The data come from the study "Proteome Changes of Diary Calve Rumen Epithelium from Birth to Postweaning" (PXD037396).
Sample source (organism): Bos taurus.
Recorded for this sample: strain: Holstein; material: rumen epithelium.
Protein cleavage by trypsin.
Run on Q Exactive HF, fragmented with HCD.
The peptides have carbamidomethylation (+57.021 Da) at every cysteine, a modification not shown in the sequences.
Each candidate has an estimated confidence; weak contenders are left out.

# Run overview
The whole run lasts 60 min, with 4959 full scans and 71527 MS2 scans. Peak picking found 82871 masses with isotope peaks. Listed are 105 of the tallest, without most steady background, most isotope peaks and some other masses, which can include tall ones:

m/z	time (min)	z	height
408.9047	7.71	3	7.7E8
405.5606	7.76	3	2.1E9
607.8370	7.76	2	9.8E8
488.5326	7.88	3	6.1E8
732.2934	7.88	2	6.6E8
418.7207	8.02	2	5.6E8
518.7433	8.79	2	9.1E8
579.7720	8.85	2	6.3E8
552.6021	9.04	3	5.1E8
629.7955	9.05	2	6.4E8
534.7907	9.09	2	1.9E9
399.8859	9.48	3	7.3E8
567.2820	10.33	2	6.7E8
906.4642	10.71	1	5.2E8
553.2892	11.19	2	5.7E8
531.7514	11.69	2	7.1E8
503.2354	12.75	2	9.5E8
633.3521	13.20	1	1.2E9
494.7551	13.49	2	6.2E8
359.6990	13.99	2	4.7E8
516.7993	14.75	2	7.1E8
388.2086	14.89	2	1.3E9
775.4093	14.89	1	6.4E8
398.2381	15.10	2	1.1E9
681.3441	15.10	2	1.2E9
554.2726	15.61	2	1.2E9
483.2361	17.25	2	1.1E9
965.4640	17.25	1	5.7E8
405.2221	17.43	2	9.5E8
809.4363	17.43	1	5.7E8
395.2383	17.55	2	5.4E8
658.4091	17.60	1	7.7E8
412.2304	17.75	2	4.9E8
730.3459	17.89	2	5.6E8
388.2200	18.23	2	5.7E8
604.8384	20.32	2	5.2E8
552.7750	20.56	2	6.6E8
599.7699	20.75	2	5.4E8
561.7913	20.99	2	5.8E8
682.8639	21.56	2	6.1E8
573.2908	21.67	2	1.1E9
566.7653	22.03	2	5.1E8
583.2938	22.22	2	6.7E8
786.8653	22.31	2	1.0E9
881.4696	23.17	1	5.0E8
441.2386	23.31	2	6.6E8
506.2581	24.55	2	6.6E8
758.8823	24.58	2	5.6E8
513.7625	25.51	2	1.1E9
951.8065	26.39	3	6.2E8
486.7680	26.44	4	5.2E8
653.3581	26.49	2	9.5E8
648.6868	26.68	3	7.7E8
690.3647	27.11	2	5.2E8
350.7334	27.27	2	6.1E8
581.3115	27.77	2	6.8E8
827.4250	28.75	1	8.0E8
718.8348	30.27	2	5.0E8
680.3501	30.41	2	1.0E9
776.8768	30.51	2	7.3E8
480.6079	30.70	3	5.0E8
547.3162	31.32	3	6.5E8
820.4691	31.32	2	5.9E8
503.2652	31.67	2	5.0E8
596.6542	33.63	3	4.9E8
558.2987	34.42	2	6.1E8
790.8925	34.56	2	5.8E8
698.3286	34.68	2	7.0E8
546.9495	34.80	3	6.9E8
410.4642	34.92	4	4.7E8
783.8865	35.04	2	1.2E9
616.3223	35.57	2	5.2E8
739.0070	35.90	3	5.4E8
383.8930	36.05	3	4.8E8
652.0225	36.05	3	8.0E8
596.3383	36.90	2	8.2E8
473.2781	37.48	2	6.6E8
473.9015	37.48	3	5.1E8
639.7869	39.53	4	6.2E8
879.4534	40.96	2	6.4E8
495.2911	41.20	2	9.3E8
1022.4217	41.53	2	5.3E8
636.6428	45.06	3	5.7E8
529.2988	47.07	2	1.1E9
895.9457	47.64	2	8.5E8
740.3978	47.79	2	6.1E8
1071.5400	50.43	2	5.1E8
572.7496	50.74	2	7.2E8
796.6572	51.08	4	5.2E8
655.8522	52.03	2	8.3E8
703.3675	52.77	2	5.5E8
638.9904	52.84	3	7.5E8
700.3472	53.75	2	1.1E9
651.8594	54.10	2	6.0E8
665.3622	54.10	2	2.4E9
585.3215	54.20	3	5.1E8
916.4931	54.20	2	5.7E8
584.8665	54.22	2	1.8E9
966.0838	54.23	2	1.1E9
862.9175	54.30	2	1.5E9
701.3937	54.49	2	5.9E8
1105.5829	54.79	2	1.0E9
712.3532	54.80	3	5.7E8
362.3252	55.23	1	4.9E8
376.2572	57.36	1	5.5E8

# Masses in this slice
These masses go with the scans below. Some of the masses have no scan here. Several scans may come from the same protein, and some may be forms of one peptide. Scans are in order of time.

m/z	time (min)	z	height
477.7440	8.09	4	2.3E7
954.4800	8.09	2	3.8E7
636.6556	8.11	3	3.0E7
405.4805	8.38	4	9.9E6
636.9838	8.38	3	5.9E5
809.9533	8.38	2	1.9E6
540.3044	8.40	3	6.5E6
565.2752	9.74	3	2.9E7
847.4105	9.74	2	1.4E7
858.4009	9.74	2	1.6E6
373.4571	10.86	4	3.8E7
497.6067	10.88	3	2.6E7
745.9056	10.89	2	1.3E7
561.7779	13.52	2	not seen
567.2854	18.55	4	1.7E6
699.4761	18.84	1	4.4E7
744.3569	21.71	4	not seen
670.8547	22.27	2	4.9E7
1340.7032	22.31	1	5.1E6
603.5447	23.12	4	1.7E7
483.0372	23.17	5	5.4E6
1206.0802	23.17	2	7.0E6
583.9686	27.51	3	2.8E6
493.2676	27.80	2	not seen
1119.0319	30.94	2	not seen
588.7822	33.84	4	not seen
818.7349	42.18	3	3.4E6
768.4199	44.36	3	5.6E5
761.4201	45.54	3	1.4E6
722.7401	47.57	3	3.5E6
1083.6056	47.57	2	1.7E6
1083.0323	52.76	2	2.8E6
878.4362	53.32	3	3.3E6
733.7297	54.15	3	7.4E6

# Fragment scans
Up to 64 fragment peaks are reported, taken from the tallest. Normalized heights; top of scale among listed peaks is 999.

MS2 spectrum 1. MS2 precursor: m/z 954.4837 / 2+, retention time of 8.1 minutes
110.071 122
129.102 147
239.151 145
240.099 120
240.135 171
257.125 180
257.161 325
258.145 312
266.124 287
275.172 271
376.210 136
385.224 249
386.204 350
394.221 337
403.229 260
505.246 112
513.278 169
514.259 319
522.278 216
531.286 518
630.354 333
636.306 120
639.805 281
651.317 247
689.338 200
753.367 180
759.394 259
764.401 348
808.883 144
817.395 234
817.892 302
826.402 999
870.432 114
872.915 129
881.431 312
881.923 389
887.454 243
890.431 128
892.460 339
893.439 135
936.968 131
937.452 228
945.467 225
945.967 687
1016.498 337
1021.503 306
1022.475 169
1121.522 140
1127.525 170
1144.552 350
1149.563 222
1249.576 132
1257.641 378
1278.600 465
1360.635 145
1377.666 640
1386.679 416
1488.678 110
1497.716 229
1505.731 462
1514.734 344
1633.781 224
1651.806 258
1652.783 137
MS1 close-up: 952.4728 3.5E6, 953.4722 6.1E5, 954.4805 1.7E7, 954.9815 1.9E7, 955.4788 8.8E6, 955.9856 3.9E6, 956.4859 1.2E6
Sequence: KQHQELQEQEVQQQK
How sure: confident
Protein: IVL protein (IVL, A6QNU2)
Fragment matches: 275.17 is y(2); 403.23 is y(3); 531.29 is y(4); 630.35 is y(5); 759.39 is y(6); 887.45 is y(7); 1016.50 is y(8); 1144.55 is y(9); 1257.64 is y(10); 1386.68 is y(11); 1514.73 is y(12); 1651.81 is y(13); 826.40 is y(13) 2+; 890.43 is y(14) 2+; 257.16 is b(2); 394.22 is b(3); 522.28 is b(4); 651.32 is b(5); 764.40 is b(6); 892.46 is b(7); 1021.50 is b(8); 1149.56 is b(9); 1278.60 is b(10); 639.81 is b(10) 2+; 1377.67 is b(11); 689.34 is b(11) 2+; 1505.73 is b(12); 753.37 is b(12) 2+; 1633.78 is b(13); 817.40 is b(13) 2+; 881.43 is b(14) 2+; 129.10 is y(1)-H2O; 258.15 is y(2)-NH3; 386.20 is y(3)-NH3; 513.28 is y(4)-H2O; 514.26 is y(4)-NH3; 870.43 is y(7)-NH3; 1127.53 is y(9)-NH3; 1497.72 is y(12)-NH3; 817.89 is y(13)-NH3 2+; 881.92 is y(14)-NH3 2+; 239.15 is b(2)-H2O; 240.14 is b(2)-NH3; 376.21 is b(3)-H2O; 505.25 is b(4)-NH3; 1360.64 is b(11)-NH3; 808.88 is b(13)-NH3 2+; 872.92 is b(14)-NH3 2+; 945.47 is precursor-H2O 2+; 945.97 is precursor-NH3 2+; 257.13 is internal-QQ; 266.12 is internal-QH; 110.07 is imm H

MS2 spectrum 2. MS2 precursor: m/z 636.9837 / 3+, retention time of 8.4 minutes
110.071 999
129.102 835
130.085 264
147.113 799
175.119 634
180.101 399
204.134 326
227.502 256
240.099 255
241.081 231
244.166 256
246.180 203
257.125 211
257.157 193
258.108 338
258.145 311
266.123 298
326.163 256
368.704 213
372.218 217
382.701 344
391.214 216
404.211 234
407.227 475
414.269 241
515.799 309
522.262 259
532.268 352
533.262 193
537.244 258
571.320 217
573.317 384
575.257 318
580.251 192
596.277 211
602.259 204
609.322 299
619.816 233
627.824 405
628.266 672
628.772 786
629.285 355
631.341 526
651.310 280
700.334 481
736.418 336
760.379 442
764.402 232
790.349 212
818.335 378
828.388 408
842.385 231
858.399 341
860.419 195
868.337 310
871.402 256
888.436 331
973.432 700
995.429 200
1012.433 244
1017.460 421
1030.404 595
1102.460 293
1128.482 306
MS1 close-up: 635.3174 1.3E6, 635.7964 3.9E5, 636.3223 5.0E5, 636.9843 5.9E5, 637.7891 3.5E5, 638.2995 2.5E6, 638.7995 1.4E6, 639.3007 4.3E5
Against scan 1, this peptide measures about 0.98 Da heavier. The peaks in common include scan 1's b(2), b(5) and b(6). Shifted by that mass: scan 1's y(3) to 404.21, y(4) to 532.27, y(5) to 631.34, y(6) to 760.38, y(7) to 888.44.
Sequence: KQHQELQEQEVQQQ(+0.98)K
How sure: tentative
Next best: KQHQELQEQEVQQ(+0.98)QK, doubtful
Same sequence; the site is what is uncertain.
Protein: IVL protein (IVL, A6QNU2)
Fragment matches, taking the likeliest candidate: 147.11 is y(1); 404.21 is y(3); 532.27 is y(4); 631.34 is y(5); 760.38 is y(6); 888.44 is y(7); 1017.46 is y(8); 257.16 is b(2); 651.31 is b(5); 326.16 is b(5) 2+; 764.40 is b(6); 382.70 is b(6) 2+; 129.10 is y(1)-H2O; 130.09 is y(1)-NH3; 258.15 is y(2)-H2O; 871.40 is y(7)-NH3; 110.07 is imm H

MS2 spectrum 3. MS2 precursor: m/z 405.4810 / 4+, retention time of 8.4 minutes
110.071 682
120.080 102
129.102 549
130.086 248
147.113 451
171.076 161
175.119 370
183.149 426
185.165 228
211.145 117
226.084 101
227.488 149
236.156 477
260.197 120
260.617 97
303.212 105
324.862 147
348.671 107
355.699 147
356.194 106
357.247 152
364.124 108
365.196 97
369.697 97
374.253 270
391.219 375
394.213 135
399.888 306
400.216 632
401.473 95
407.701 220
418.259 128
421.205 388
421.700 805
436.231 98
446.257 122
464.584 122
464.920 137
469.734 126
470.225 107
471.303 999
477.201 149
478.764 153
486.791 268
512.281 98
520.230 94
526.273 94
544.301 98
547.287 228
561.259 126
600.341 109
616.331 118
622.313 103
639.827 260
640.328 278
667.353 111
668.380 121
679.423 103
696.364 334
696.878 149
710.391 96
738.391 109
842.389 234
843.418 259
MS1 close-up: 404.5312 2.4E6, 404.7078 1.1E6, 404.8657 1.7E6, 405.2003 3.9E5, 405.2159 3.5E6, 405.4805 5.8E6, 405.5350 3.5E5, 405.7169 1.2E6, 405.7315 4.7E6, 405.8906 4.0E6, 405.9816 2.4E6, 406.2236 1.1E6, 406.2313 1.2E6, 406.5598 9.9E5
Sequence: KVLGQHLDQEPAKR
How sure: confident
Protein: IVL protein (IVL, A6QNU2)
Fragment matches: 175.12 is y(1); 303.21 is y(2); 374.25 is y(3); 471.30 is y(4); 236.16 is y(4) 2+; 600.34 is y(5); 843.42 is y(7); 478.76 is y(8) 2+; 547.29 is y(9) 2+; 365.20 is y(9) 3+; 639.83 is y(11) 2+; 696.36 is y(12) 2+; 464.58 is y(12) 3+; 446.26 is b(8) 2+; 710.39 is y(6)-H2O; 355.70 is y(6)-H2O 2+; 356.19 is y(6)-NH3 2+; 211.15 is b(2)-NH3; 436.23 is internal-LGQH; 110.07 is imm H; 464.92 is y(12) 3+ M+1; 640.33 is y(11) 2+ M+1

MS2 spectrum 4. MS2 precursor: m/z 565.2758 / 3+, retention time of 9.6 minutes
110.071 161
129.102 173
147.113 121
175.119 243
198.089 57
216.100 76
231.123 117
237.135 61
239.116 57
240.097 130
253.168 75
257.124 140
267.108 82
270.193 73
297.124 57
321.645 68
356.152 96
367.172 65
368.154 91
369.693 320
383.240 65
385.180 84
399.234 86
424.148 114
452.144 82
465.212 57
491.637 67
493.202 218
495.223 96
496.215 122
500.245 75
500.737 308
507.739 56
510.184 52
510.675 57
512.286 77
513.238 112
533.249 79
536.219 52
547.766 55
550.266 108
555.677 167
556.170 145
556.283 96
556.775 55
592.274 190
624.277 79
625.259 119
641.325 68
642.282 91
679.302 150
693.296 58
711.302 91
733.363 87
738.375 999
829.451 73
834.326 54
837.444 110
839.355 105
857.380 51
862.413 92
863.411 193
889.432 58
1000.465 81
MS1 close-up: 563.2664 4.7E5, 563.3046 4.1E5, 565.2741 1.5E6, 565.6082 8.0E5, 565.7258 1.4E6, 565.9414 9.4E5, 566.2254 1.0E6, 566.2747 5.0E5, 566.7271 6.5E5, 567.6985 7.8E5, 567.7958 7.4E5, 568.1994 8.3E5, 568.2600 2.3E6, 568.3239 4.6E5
Sequence: QQQQESQVPEEHVK
How sure: confident
Protein: IVL protein (IVL, A6QNU2)
Fragment matches: 147.11 is y(1); 383.24 is y(3); 512.29 is y(4); 641.33 is y(5); 738.38 is y(6); 369.69 is y(6) 2+; 837.44 is y(7); 257.12 is b(2); 385.18 is b(3); 513.24 is b(4); 642.28 is b(5); 857.38 is b(7); 129.10 is y(1)-H2O; 239.12 is b(2)-H2O; 240.10 is b(2)-NH3; 367.17 is b(3)-H2O; 368.15 is b(3)-NH3; 495.22 is b(4)-H2O; 496.22 is b(4)-NH3; 624.28 is b(5)-H2O; 625.26 is b(5)-NH3; 711.30 is b(6)-H2O; 839.36 is b(7)-H2O; 198.09 is internal-SQ-H2O; 216.10 is internal-SQ; 237.14 is internal-HV; 267.11 is internal-EH; 493.20 is internal-PEEH; 592.27 is internal-PEEHV; 110.07 is imm H

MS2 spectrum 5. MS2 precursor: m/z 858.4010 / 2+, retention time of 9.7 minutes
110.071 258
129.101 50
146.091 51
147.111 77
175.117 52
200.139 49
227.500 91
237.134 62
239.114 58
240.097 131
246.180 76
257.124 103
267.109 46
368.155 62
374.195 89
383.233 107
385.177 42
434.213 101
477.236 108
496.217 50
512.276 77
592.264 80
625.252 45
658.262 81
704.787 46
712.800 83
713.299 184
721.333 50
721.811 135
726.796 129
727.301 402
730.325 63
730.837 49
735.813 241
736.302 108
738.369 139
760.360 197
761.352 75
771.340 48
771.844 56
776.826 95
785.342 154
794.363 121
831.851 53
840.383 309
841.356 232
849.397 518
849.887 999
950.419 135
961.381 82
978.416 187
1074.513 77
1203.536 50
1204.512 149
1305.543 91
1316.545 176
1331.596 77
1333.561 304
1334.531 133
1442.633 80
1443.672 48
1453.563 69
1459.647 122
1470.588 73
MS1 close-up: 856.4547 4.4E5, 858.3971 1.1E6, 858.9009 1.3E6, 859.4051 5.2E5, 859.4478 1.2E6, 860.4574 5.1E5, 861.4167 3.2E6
Against scan 4, this peptide measures about 21.98 Da heavier. Shared peaks include that scan's b(2), b(3), y(1), y(3) and y(4). Shifted by that mass: scan 4's y(6) to 760.36.
Sequence: QQQQESQVPEEHVK, carrying a sodium ion in place of a proton (+21.982 Da) at an undetermined site
How sure: fairly confident
Protein: IVL protein (IVL, A6QNU2)
Fragment matches: 147.11 is y(1); 246.18 is y(2); 383.23 is y(3); 512.28 is y(4); 760.36 is y(6); 1074.51 is y(9); 1203.54 is y(10); 1331.60 is y(11); 1459.65 is y(12); 730.33 is y(12) 2+; 794.36 is y(13) 2+; 257.12 is b(2); 385.18 is b(3); 1204.51 is b(10); 1333.56 is b(11); 1470.59 is b(12); 735.81 is b(12) 2+; 785.34 is b(13) 2+; 129.10 is y(1)-H2O; 1442.63 is y(12)-NH3; 721.33 is y(12)-H2O 2+; 721.81 is y(12)-NH3 2+; 239.11 is b(2)-H2O; 240.10 is b(2)-NH3; 368.16 is b(3)-NH3; 496.22 is b(4)-NH3; 625.25 is b(5)-NH3; 1316.55 is b(11)-NH3; 1453.56 is b(12)-NH3; 726.80 is b(12)-H2O 2+; 727.30 is b(12)-NH3 2+; 776.83 is b(13)-NH3 2+; 849.40 is precursor-H2O 2+; 849.89 is precursor-NH3 2+; 237.13 is internal-HV; 267.11 is internal-EH; 110.07 is imm H

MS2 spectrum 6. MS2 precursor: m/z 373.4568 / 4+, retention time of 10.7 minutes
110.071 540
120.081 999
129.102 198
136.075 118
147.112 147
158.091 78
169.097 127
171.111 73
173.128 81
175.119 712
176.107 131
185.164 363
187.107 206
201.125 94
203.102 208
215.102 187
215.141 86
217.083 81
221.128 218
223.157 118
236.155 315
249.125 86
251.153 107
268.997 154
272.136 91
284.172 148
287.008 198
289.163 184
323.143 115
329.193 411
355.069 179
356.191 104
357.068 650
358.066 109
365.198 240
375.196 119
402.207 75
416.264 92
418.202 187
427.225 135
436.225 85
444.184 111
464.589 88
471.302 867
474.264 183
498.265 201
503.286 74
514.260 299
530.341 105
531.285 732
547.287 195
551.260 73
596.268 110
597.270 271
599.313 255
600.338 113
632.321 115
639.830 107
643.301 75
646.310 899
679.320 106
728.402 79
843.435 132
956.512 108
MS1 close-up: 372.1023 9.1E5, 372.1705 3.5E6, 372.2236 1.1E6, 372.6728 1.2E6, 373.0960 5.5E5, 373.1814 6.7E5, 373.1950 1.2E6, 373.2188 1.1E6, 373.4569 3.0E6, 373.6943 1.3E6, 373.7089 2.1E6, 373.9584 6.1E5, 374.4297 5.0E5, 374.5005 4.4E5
Against scan 3, this peptide measures about 128.10 Da lighter. Recurring here: that scan's y(4), y(4) 2+, y(5), y(7), y(9) 2+, y(9) 3+, y(11) 2+ and y(12) 3+.
Sequence: VLGQHLDQEPAKR
How sure: confident
Protein: IVL protein (IVL, A6QNU2)
Fragment matches: 175.12 is y(1); 471.30 is y(4); 236.16 is y(4) 2+; 600.34 is y(5); 728.40 is y(6); 843.44 is y(7); 956.51 is y(8); 547.29 is y(9) 2+; 365.20 is y(9) 3+; 639.83 is y(11) 2+; 464.59 is y(12) 3+; 158.09 is y(1)-NH3; 356.19 is y(6)-NH3 2+; 185.16 is a(2); 323.14 is internal-GQH; 110.07 is imm H

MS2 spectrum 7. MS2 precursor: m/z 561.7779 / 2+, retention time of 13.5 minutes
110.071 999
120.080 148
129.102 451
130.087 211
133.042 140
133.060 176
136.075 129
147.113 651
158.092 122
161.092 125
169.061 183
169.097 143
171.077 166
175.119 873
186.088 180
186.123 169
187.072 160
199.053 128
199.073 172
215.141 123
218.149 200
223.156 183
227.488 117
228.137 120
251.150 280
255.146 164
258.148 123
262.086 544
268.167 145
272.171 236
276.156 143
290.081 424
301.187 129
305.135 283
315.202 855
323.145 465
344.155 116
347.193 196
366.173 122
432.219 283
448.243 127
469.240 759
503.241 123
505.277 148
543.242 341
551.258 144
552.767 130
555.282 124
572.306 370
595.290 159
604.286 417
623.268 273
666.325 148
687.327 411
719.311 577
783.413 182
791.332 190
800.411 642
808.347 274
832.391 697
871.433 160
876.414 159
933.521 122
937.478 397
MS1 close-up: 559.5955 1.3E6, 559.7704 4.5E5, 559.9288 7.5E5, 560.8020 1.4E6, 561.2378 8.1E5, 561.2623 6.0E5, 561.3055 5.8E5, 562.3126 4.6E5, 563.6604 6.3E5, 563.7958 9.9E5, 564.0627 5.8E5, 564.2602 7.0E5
Sequence: GQHLDQEPAK
How sure: confident
Protein: IVL protein (IVL, A6QNU2)
Fragment matches: 147.11 is y(1); 218.15 is y(2); 315.20 is y(3); 572.31 is y(5); 687.33 is y(6); 800.41 is y(7); 937.48 is y(8); 469.24 is y(8) 2+; 186.09 is b(2); 323.15 is b(3); 551.26 is b(5); 808.35 is b(7); 129.10 is y(1)-H2O; 130.09 is y(1)-NH3; 555.28 is y(5)-NH3; 169.06 is b(2)-NH3; 305.14 is b(3)-H2O; 791.33 is b(7)-NH3; 158.09 is a(2); 552.77 is precursor-H2O 2+; 169.10 is internal-PA; 223.16 is internal-HL-CO; 251.15 is internal-HL; 110.07 is imm H

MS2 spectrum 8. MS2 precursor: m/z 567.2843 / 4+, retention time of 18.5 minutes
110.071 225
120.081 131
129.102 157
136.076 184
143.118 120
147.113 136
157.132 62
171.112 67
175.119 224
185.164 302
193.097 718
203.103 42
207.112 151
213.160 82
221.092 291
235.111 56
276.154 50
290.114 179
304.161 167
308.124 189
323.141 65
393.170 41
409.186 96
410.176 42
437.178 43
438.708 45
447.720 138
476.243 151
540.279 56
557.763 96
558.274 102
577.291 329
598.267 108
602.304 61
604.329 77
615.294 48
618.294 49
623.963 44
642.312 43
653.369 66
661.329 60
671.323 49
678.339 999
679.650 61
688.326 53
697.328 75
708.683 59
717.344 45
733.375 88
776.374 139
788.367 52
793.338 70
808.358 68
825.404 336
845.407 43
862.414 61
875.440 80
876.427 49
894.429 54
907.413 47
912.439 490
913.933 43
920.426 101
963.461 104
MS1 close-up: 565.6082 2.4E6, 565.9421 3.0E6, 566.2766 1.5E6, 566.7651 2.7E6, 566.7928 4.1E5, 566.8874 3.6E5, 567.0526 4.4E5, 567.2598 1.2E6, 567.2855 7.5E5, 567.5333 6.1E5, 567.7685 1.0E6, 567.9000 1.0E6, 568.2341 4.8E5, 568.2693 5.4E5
Sequence: VLGQHLDQEPAKREEQ(+0.98)MEK
How sure: doubtful
Next best: VLGQHLDQEPAKR(+0.98)EEQMEK, doubtful; VLGQHLDQ(+0.98)EPAKREEQMEK, doubtful; VLGQ(+0.98)HLDQEPAKREEQMEK, doubtful
Same sequence; the site is what is uncertain.
Protein: IVL protein (IVL, A6QNU2), if the peptide is right
Fragment matches, taking the likeliest candidate: 147.11 is y(1); 276.15 is y(2); 688.33 is y(11) 2+; 213.16 is b(2); 129.10 is y(1)-H2O; 615.29 is y(10)-NH3 2+; 185.16 is a(2); 110.07 is imm H

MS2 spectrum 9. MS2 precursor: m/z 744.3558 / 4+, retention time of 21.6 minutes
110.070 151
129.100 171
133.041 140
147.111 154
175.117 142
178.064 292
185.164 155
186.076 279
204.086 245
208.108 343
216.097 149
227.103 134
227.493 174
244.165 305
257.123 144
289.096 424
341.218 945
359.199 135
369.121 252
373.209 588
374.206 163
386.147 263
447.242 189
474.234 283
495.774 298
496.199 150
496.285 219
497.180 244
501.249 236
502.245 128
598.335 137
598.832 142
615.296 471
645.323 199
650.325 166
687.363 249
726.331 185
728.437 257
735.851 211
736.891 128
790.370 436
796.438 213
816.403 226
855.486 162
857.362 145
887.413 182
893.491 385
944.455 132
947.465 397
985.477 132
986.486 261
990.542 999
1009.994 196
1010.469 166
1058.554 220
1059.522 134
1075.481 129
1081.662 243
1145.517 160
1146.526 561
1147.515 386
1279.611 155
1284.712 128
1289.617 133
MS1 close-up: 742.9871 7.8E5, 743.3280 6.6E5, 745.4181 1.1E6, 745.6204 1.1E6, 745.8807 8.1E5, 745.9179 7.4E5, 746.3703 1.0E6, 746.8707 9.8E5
Sequence: QQQQESQVPEVHVEQQQQESQVPEK
How sure: fairly confident
Protein: IVL protein (IVL, A6QNU2)
Fragment matches: 147.11 is y(1); 373.21 is y(3); 687.36 is y(6); 816.40 is y(7); 944.46 is y(8); 1009.99 is y(17) 2+; 1059.52 is y(18) 2+; 257.12 is b(2); 857.36 is b(7); 129.10 is y(1)-H2O; 110.07 is imm H

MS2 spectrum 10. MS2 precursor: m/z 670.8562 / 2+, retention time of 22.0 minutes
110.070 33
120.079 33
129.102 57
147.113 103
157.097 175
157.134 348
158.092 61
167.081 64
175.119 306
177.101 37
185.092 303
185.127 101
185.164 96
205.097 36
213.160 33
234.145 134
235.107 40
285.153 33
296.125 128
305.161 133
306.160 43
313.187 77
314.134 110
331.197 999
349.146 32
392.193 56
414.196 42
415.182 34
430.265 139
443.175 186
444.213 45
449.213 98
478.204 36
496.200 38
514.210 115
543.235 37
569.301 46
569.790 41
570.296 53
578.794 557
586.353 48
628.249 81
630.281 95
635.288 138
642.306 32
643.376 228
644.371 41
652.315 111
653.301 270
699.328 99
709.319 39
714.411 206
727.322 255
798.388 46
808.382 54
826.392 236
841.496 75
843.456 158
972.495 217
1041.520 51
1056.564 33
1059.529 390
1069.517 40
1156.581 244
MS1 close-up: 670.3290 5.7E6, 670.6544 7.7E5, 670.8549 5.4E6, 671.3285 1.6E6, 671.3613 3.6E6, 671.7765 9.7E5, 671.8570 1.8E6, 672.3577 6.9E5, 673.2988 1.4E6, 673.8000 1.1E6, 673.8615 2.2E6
Sequence: ALPSEEAGGVVPSK
How sure: confident
Protein: IVL protein (IVL, A6QNU2)
Fragment matches: 147.11 is y(1); 234.15 is y(2); 331.20 is y(3); 430.27 is y(4); 586.35 is y(6); 643.38 is y(7); 714.41 is y(8); 843.46 is y(9); 972.50 is y(10); 1059.53 is y(11); 1156.58 is y(12); 578.79 is y(12) 2+; 185.13 is b(2); 129.10 is y(1)-H2O; 313.19 is y(3)-H2O; 1041.52 is y(11)-H2O; 569.79 is y(12)-H2O 2+; 157.13 is a(2); 157.10 is internal-GV; 167.08 is internal-PS-H2O; 185.09 is internal-PS; 285.15 is internal-AGGV; 296.13 is internal-PSE-H2O; 314.13 is internal-PSE; 443.18 is internal-PSEE; 514.21 is internal-PSEEA; 570.30 is y(12)-H2O 2+ M+1

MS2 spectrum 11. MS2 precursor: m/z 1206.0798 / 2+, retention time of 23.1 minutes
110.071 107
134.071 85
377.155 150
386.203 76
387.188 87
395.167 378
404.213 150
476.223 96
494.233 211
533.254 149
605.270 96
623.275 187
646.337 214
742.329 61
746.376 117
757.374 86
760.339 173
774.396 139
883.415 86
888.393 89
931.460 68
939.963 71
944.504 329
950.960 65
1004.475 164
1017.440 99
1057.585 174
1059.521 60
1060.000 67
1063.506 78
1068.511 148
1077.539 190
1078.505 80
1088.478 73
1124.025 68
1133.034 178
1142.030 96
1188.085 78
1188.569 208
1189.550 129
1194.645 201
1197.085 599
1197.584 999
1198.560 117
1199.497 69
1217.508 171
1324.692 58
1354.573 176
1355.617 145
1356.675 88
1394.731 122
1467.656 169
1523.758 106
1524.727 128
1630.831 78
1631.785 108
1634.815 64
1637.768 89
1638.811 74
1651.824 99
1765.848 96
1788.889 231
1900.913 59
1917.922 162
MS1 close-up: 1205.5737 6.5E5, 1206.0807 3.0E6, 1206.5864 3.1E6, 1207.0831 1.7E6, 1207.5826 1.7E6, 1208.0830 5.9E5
Sequence: EQHVEHQEAEHLGLQLEQEK
How sure: confident
Protein: a variant or close relative of IVL protein (IVL, A6QNU2)
Fragment matches: 404.21 is y(3); 533.25 is y(4); 646.34 is y(5); 774.40 is y(6); 944.50 is y(8); 1057.59 is y(9); 1194.65 is y(10); 1394.73 is y(12); 1523.76 is y(13); 1651.82 is y(14); 1788.89 is y(15); 1917.92 is y(16); 1077.54 is y(18) 2+; 395.17 is b(3); 494.23 is b(4); 623.28 is b(5); 760.34 is b(6); 888.39 is b(7); 1017.44 is b(8); 1088.48 is b(9); 1217.51 is b(10); 1354.57 is b(11); 1467.66 is b(12); 1637.77 is b(14); 1765.85 is b(15); 883.42 is b(15) 2+; 939.96 is b(16) 2+; 1004.48 is b(17) 2+; 1068.51 is b(18) 2+; 1133.03 is b(19) 2+; 386.20 is y(3)-H2O; 387.19 is y(3)-NH3; 757.37 is y(6)-NH3; 1634.82 is y(14)-NH3; 1900.91 is y(16)-NH3; 950.96 is y(16)-NH3 2+; 377.16 is b(3)-H2O; 476.22 is b(4)-H2O; 605.27 is b(5)-H2O; 742.33 is b(6)-H2O; 1199.50 is b(10)-H2O; 1060.00 is b(18)-NH3 2+; 1124.03 is b(19)-H2O 2+; 1197.09 is precursor-H2O 2+; 1197.58 is precursor-NH3 2+; 110.07 is imm H

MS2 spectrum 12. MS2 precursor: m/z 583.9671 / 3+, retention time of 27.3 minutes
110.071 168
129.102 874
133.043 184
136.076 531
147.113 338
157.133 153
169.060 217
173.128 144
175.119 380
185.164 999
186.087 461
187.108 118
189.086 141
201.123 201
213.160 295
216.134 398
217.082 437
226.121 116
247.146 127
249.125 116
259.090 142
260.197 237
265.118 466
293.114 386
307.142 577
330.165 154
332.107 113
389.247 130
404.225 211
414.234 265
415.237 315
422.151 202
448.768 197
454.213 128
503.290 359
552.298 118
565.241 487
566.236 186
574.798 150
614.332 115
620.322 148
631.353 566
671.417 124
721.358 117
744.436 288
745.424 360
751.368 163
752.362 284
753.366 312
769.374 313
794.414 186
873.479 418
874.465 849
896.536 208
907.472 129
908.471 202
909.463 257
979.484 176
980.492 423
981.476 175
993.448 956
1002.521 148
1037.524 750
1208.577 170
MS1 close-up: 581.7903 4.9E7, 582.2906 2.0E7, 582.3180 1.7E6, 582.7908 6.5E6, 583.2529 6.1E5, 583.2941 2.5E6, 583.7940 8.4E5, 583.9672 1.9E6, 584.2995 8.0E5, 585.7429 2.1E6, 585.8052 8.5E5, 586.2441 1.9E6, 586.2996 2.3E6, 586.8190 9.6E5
Sequence: VLSEISKPNDDYELK
How sure: confident
Protein: Serpin family B member 13 (SERPINB13, E1BIP8)
Fragment matches: 147.11 is y(1); 260.20 is y(2); 552.30 is y(4); 993.45 is y(8); 1208.58 is y(10); 769.37 is y(13) 2+; 213.16 is b(2); 129.10 is y(1)-H2O; 185.16 is a(2); 330.17 is internal-LSE; 136.08 is imm Y

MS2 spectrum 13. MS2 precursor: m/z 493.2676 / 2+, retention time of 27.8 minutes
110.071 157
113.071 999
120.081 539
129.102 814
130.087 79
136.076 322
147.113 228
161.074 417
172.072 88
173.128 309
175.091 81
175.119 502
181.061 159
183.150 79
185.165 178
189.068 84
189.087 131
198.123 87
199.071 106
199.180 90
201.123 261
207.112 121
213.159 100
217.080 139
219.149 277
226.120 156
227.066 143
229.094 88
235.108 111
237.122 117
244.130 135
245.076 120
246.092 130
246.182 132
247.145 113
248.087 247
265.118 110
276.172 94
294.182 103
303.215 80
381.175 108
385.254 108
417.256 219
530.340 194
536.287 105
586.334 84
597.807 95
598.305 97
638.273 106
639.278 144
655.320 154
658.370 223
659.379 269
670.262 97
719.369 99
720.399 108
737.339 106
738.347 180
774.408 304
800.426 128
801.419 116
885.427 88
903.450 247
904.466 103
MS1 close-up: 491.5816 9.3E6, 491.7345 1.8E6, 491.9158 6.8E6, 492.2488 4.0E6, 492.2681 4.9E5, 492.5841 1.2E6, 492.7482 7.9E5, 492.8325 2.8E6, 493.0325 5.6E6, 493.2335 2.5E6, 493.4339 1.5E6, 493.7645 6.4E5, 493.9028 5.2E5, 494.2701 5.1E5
Sequence: NGGVCIPIR
How sure: fairly confident
Protein: Beta-defensin 12 (DEFB12, P46170) (or a close relative)
Fragment matches: 175.12 is y(1); 385.25 is y(3); 658.37 is y(5); 172.07 is b(2); 229.09 is b(3)

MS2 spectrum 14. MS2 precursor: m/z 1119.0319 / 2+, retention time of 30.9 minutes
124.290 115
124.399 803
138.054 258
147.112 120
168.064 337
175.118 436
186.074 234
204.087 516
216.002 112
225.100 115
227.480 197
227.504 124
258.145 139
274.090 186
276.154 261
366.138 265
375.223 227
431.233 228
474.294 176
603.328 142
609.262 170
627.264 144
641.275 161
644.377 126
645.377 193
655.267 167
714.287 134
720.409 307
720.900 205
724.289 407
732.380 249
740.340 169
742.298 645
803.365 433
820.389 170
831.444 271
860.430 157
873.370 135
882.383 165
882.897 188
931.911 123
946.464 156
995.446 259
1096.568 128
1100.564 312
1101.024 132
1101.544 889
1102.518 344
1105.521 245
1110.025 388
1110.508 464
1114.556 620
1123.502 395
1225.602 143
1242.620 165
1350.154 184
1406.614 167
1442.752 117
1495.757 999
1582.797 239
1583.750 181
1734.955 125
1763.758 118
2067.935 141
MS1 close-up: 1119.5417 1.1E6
Sequence: ETGTEHSPGVQPADVEEVVEK
How sure: confident
Protein: Mth938 domain-containing protein (AAMDC, Q32PA8)
Fragment matches: 147.11 is y(1); 276.15 is y(2); 375.22 is y(3); 474.29 is y(4); 603.33 is y(5); 732.38 is y(6); 831.44 is y(7); 946.46 is y(8); 1114.56 is y(10); 1242.62 is y(11); 1495.76 is y(14); 1582.80 is y(15); 860.43 is y(16) 2+; 655.27 is b(6); 742.30 is b(7); 995.45 is b(10); 1123.50 is b(11); 1406.61 is b(14); 1763.76 is b(17); 882.38 is b(17) 2+; 931.91 is b(18) 2+; 258.15 is y(2)-H2O; 1096.57 is y(10)-H2O; 1225.60 is y(11)-NH3; 724.29 is b(7)-H2O; 873.37 is b(17)-H2O 2+; 1110.03 is precursor-H2O 2+; 1110.51 is precursor-NH3 2+; 225.10 is internal-HS; 641.28 is internal-PADVEE

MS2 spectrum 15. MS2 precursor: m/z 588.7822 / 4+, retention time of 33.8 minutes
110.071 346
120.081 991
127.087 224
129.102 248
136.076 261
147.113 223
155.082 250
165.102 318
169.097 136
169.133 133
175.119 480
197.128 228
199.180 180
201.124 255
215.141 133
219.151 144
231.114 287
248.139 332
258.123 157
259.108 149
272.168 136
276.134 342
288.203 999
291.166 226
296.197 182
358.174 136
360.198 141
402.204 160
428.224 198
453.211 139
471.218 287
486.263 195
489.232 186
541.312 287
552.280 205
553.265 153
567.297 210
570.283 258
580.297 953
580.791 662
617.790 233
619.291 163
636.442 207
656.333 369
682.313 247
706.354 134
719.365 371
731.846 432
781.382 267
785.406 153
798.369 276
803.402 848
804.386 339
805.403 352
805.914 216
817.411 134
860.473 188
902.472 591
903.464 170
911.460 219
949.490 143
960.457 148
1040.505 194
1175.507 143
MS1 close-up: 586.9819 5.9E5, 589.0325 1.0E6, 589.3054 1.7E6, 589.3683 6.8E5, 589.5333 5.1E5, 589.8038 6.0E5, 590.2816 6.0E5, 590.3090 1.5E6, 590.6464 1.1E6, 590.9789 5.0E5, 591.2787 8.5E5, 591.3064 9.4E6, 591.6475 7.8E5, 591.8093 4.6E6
Sequence: FQEN(+0.98)GTIVVEGHELHEEDIR
How sure: fairly confident
Protein: Isoleucine--tRNA ligase, cytoplasmic (IARS1, A0AAA9TK25)
Fragment matches: 175.12 is y(1); 288.20 is y(2); 798.37 is y(6); 911.46 is y(7); 1040.51 is y(8); 617.79 is y(10) 2+; 682.31 is y(11) 2+; 731.85 is y(12) 2+; 781.38 is y(13) 2+; 276.13 is b(2); 258.12 is b(2)-H2O; 259.11 is b(2)-NH3; 248.14 is a(2); 110.07 is imm H; 120.08 is imm F

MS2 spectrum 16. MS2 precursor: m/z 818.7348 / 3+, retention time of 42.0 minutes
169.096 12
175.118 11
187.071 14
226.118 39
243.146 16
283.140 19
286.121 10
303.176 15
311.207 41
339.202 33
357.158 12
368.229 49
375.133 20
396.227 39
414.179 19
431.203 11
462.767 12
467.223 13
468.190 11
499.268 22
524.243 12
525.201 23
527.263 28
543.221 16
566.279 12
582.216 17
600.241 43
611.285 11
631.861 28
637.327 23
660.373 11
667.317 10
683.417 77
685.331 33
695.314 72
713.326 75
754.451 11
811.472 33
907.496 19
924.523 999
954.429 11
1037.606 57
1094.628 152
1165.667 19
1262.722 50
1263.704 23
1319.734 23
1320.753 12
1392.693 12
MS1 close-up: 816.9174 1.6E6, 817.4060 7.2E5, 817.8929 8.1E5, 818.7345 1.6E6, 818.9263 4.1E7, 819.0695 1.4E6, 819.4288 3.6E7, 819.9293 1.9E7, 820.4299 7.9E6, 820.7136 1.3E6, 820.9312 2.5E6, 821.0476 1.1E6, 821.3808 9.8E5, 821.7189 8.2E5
Sequence: GPLSCGRN(+0.98)GGVCIPIRCPVPMR
How sure: tentative
Protein: Beta-defensin 12 (DEFB12, P46170) (or a close relative), if the peptide is right
Fragment matches: 175.12 is y(1); 600.24 is b(12)-NH3 2+

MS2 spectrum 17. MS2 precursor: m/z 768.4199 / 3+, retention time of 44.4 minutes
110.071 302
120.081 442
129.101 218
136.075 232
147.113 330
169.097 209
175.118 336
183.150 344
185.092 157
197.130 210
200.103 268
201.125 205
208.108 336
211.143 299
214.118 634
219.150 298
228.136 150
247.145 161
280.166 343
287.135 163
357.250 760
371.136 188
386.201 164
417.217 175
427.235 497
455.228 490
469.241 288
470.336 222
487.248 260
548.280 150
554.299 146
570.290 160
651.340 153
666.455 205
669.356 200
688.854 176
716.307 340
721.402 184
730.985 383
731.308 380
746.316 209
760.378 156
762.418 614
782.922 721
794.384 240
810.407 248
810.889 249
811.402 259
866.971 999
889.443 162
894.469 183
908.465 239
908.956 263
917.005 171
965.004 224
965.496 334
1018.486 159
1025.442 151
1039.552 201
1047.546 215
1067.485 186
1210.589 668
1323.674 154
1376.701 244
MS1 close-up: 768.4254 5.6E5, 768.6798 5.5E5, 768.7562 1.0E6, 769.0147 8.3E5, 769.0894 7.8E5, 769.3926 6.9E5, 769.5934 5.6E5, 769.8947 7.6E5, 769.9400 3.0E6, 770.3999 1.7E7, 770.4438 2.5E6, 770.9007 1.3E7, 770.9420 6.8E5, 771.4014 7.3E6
Sequence: QPVFVPAPGQVQETHPVLPLK with a sodium ion in place of a proton (+21.982 Da); the site is not settled
How sure: tentative
Protein: IVL protein (IVL, A6QNU2), if the peptide is right
Fragment matches: 147.11 is y(1); 357.25 is y(3); 470.34 is y(4); 666.46 is y(6); 782.92 is y(14) 2+; 866.97 is y(16) 2+; 129.10 is y(1)-H2O; 208.11 is b(2)-H2O; 455.23 is b(4)-NH3; 554.30 is b(5)-NH3; 721.40 is b(7)-H2O; 810.41 is b(15)-H2O 2+; 810.89 is b(15)-NH3 2+; 908.47 is b(17)-H2O 2+; 908.96 is b(17)-NH3 2+; 965.00 is b(18)-H2O 2+; 965.50 is b(18)-NH3 2+; 762.42 is precursor-H2O 3+; 169.10 is internal-PA; 183.15 is internal-LP-CO; 197.13 is internal-PV; 211.14 is internal-LP; 219.15 is internal-VF-CO; 228.14 is internal-QV; 247.15 is internal-VF; 110.07 is imm H; 120.08 is imm F

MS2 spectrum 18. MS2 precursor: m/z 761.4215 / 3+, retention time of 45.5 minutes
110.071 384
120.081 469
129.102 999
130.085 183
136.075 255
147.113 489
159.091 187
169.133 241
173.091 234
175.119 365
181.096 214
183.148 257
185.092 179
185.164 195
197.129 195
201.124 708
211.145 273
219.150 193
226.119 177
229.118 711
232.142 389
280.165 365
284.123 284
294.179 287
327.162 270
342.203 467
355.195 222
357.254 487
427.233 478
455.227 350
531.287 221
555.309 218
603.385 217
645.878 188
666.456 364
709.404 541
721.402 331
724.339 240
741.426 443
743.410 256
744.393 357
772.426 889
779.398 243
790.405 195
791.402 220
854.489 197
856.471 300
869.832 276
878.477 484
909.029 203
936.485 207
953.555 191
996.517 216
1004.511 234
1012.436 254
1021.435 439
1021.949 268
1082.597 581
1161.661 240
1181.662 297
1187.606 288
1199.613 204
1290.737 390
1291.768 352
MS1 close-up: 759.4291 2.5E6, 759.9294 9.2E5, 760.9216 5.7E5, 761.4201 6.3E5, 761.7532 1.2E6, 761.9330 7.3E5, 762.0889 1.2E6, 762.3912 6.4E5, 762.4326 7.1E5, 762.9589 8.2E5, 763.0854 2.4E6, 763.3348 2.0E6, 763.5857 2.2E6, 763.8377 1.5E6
Sequence: QPVFVPAPGQ(+0.98)VQETHPVLPLK
How sure: leaning
Protein: IVL protein (IVL, A6QNU2), if the peptide is right
Fragment matches: 147.11 is y(1); 357.25 is y(3); 666.46 is y(6); 1161.66 is y(10); 772.43 is y(14) 2+; 856.47 is y(16) 2+; 226.12 is b(2); 129.10 is y(1)-H2O; 130.09 is y(1)-NH3; 455.23 is b(4)-NH3; 721.40 is b(7)-H2O; 1004.51 is b(10)-H2O; 284.12 is internal-PGQ(+0.98); 110.07 is imm H; 120.08 is imm F

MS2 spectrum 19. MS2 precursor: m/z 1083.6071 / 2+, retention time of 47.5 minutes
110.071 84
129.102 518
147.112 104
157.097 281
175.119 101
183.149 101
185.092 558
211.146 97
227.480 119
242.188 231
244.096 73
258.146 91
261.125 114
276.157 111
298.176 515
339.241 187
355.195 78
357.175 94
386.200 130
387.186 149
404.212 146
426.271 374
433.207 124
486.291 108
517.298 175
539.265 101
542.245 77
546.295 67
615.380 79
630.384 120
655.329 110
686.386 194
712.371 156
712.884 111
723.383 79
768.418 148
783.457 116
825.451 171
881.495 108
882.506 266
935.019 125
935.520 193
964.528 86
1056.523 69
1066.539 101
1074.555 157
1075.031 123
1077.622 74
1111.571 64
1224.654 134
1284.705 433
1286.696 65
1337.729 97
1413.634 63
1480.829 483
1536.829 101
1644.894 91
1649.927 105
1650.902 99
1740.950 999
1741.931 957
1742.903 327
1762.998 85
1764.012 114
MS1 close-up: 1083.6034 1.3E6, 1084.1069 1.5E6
Sequence: SPLKPYPVPISDEILIQEK
How sure: confident
Protein: Isoleucine--tRNA ligase, cytoplasmic (IARS1, A0AAA9TK25)
Fragment matches: 147.11 is y(1); 276.16 is y(2); 404.21 is y(3); 517.30 is y(4); 630.38 is y(5); 1074.56 is y(9); 1284.71 is y(11); 1480.83 is y(13); 1740.95 is y(15); 935.02 is y(16) 2+; 185.09 is b(2); 298.18 is b(3); 426.27 is b(4); 686.39 is b(6); 882.51 is b(8); 712.37 is b(13) 2+; 1536.83 is b(14); 1649.93 is b(15); 825.45 is b(15) 2+; 1763.00 is b(16); 129.10 is y(1)-H2O; 258.15 is y(2)-H2O; 386.20 is y(3)-H2O; 387.19 is y(3)-NH3; 157.10 is a(2); 183.15 is internal-PL-CO; 211.15 is internal-PL; 242.19 is internal-LK; 261.13 is internal-PY; 339.24 is internal-PLK; 542.25 is internal-PISDE; 655.33 is internal-PISDEI; 935.52 is y(16) 2+ M+1; 1764.01 is b(16) M+1

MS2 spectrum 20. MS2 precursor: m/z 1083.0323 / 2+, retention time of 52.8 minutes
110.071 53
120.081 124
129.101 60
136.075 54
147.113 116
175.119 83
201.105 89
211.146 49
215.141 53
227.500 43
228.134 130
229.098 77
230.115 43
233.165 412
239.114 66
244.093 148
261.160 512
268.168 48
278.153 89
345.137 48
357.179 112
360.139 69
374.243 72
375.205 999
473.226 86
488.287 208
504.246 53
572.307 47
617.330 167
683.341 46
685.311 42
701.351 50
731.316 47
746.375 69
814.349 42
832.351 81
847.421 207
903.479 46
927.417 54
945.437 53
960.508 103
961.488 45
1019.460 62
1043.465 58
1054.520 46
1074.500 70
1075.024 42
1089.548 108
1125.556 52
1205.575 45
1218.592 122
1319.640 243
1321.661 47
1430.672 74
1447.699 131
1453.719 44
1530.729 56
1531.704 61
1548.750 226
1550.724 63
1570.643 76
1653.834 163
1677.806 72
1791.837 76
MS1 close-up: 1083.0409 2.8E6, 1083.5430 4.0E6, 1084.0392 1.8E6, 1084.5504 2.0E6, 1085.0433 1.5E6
Sequence: LFLNETQTEEITEEIPMK
How sure: confident
Protein: Isoleucine--tRNA ligase, cytoplasmic (IARS1, A0AAA9TK25)
Fragment matches: 147.11 is y(1); 278.15 is y(2); 375.21 is y(3); 746.38 is y(6); 847.42 is y(7); 960.51 is y(8); 1089.55 is y(9); 1218.59 is y(10); 1319.64 is y(11); 1447.70 is y(12); 1791.84 is y(15); 261.16 is b(2); 374.24 is b(3); 488.29 is b(4); 617.33 is b(5); 1205.58 is b(10); 1548.75 is b(13); 129.10 is y(1)-H2O; 1430.67 is y(12)-NH3; 701.35 is b(6)-NH3; 1530.73 is b(13)-H2O; 1531.70 is b(13)-NH3; 233.17 is a(2); 211.15 is internal-IP; 215.14 is internal-IT; 228.13 is internal-LN; 230.12 is internal-TQ; 244.09 is internal-NE; 357.18 is internal-LNE; 360.14 is internal-TEE; 473.23 is internal-TEEI; 504.25 is internal-FLNE; 120.08 is imm F

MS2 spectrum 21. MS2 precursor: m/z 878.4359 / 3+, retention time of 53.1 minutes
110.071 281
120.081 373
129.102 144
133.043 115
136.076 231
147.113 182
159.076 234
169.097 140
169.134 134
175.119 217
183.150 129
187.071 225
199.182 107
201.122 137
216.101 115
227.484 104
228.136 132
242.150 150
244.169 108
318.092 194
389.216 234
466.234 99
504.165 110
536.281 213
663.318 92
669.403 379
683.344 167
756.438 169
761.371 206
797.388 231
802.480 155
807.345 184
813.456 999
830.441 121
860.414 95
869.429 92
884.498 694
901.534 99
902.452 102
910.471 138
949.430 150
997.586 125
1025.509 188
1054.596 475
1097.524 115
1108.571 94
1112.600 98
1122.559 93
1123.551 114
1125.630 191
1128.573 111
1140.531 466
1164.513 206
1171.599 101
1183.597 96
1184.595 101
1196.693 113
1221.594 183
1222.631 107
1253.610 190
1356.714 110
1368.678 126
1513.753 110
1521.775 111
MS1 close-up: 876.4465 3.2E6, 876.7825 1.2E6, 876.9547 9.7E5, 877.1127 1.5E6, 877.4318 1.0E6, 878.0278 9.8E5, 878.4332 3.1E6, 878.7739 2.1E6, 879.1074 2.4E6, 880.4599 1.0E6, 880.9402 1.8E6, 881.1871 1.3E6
Sequence: AAGSYDLEAASAGLCAAGLAGSPVGAGLR
How sure: fairly confident
Protein: Serpin family B member 13 (SERPINB13, E1BIP8)
Fragment matches: 175.12 is y(1); 669.40 is y(7); 756.44 is y(8); 813.46 is y(9); 884.50 is y(10); 997.59 is y(11); 1054.60 is y(12); 1125.63 is y(13); 1196.69 is y(14); 1356.71 is y(15); 807.35 is b(8); 949.43 is b(10); 1164.51 is b(13); 228.14 is internal-VGA; 242.15 is internal-AGL; 133.04 is imm C(cam); 136.08 is imm Y

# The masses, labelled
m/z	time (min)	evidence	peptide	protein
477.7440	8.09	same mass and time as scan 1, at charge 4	KQHQELQEQEVQQQK	IVL
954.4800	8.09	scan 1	KQHQELQEQEVQQQK	IVL
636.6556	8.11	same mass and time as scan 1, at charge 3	KQHQELQEQEVQQQK	IVL
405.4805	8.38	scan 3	KVLGQHLDQEPAKR	IVL
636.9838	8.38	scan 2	KQHQELQEQEVQQQ(+0.98)K (site uncertain)	IVL
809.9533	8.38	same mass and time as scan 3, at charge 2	KVLGQHLDQEPAKR	IVL
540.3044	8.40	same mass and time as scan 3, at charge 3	KVLGQHLDQEPAKR	IVL
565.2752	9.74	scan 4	QQQQESQVPEEHVK	IVL
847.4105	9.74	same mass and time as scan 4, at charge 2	QQQQESQVPEEHVK	IVL
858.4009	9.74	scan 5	QQQQESQVPEEHVK plus a sodium ion in place of a proton (+21.982 Da), site not determined	IVL
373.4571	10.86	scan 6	VLGQHLDQEPAKR	IVL
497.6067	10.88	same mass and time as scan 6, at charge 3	VLGQHLDQEPAKR	IVL
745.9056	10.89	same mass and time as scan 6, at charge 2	VLGQHLDQEPAKR	IVL
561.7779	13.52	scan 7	GQHLDQEPAK	IVL
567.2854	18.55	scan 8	VLGQHLDQEPAKREEQ(+0.98)MEK (only a guess)	IVL, if the peptide is right
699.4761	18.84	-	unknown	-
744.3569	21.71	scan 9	QQQQESQVPEVHVEQQQQESQVPEK	IVL
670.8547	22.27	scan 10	ALPSEEAGGVVPSK	IVL
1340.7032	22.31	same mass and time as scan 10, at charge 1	ALPSEEAGGVVPSK	IVL
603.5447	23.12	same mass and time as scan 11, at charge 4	EQHVEHQEAEHLGLQLEQEK	a variant or close relative of IVL
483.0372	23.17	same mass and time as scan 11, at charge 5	EQHVEHQEAEHLGLQLEQEK	a variant or close relative of IVL
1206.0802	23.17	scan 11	EQHVEHQEAEHLGLQLEQEK	a variant or close relative of IVL
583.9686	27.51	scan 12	VLSEISKPNDDYELK	SERPINB13
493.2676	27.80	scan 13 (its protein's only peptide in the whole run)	NGGVCIPIR	DEFB12 (or a close relative) (rests on one peptide)
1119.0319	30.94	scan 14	ETGTEHSPGVQPADVEEVVEK	AAMDC
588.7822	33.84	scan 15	FQEN(+0.98)GTIVVEGHELHEEDIR	IARS1
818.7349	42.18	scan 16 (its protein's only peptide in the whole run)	GPLSCGRN(+0.98)GGVCIPIRCPVPMR (only a guess)	DEFB12 (or a close relative), if the peptide is right (rests on one peptide)
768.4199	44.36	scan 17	QPVFVPAPGQVQETHPVLPLK plus a sodium ion in place of a proton (+21.982 Da), site not determined (only a guess)	IVL, if the peptide is right
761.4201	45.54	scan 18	QPVFVPAPGQ(+0.98)VQETHPVLPLK (uncertain)	IVL, if the peptide is right
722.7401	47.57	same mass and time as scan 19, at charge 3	SPLKPYPVPISDEILIQEK	IARS1
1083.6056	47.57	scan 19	SPLKPYPVPISDEILIQEK	IARS1
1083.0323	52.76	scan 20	LFLNETQTEEITEEIPMK	IARS1
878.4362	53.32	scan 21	AAGSYDLEAASAGLCAAGLAGSPVGAGLR	SERPINB13
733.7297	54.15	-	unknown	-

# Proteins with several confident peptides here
- Scans 1, 2, 3, 4, 5, 6, 7, 9, 10 and 11: 8 peptides of IVL protein (IVL, A6QNU2) or of its close relatives. Scans 8, 17 and 18 may belong here too.
- Scans 12 and 21: 2 peptides of Serpin family B member 13 (SERPINB13, E1BIP8). These scans cover residues 90-104 and 291-319 of its 384 residues.
- Scans 15, 19 and 20: 3 peptides of Isoleucine--tRNA ligase, cytoplasmic (IARS1, A0AAA9TK25). These scans cover residues 943-962, 1055-1073 and 1243-1260 of its 1278 residues.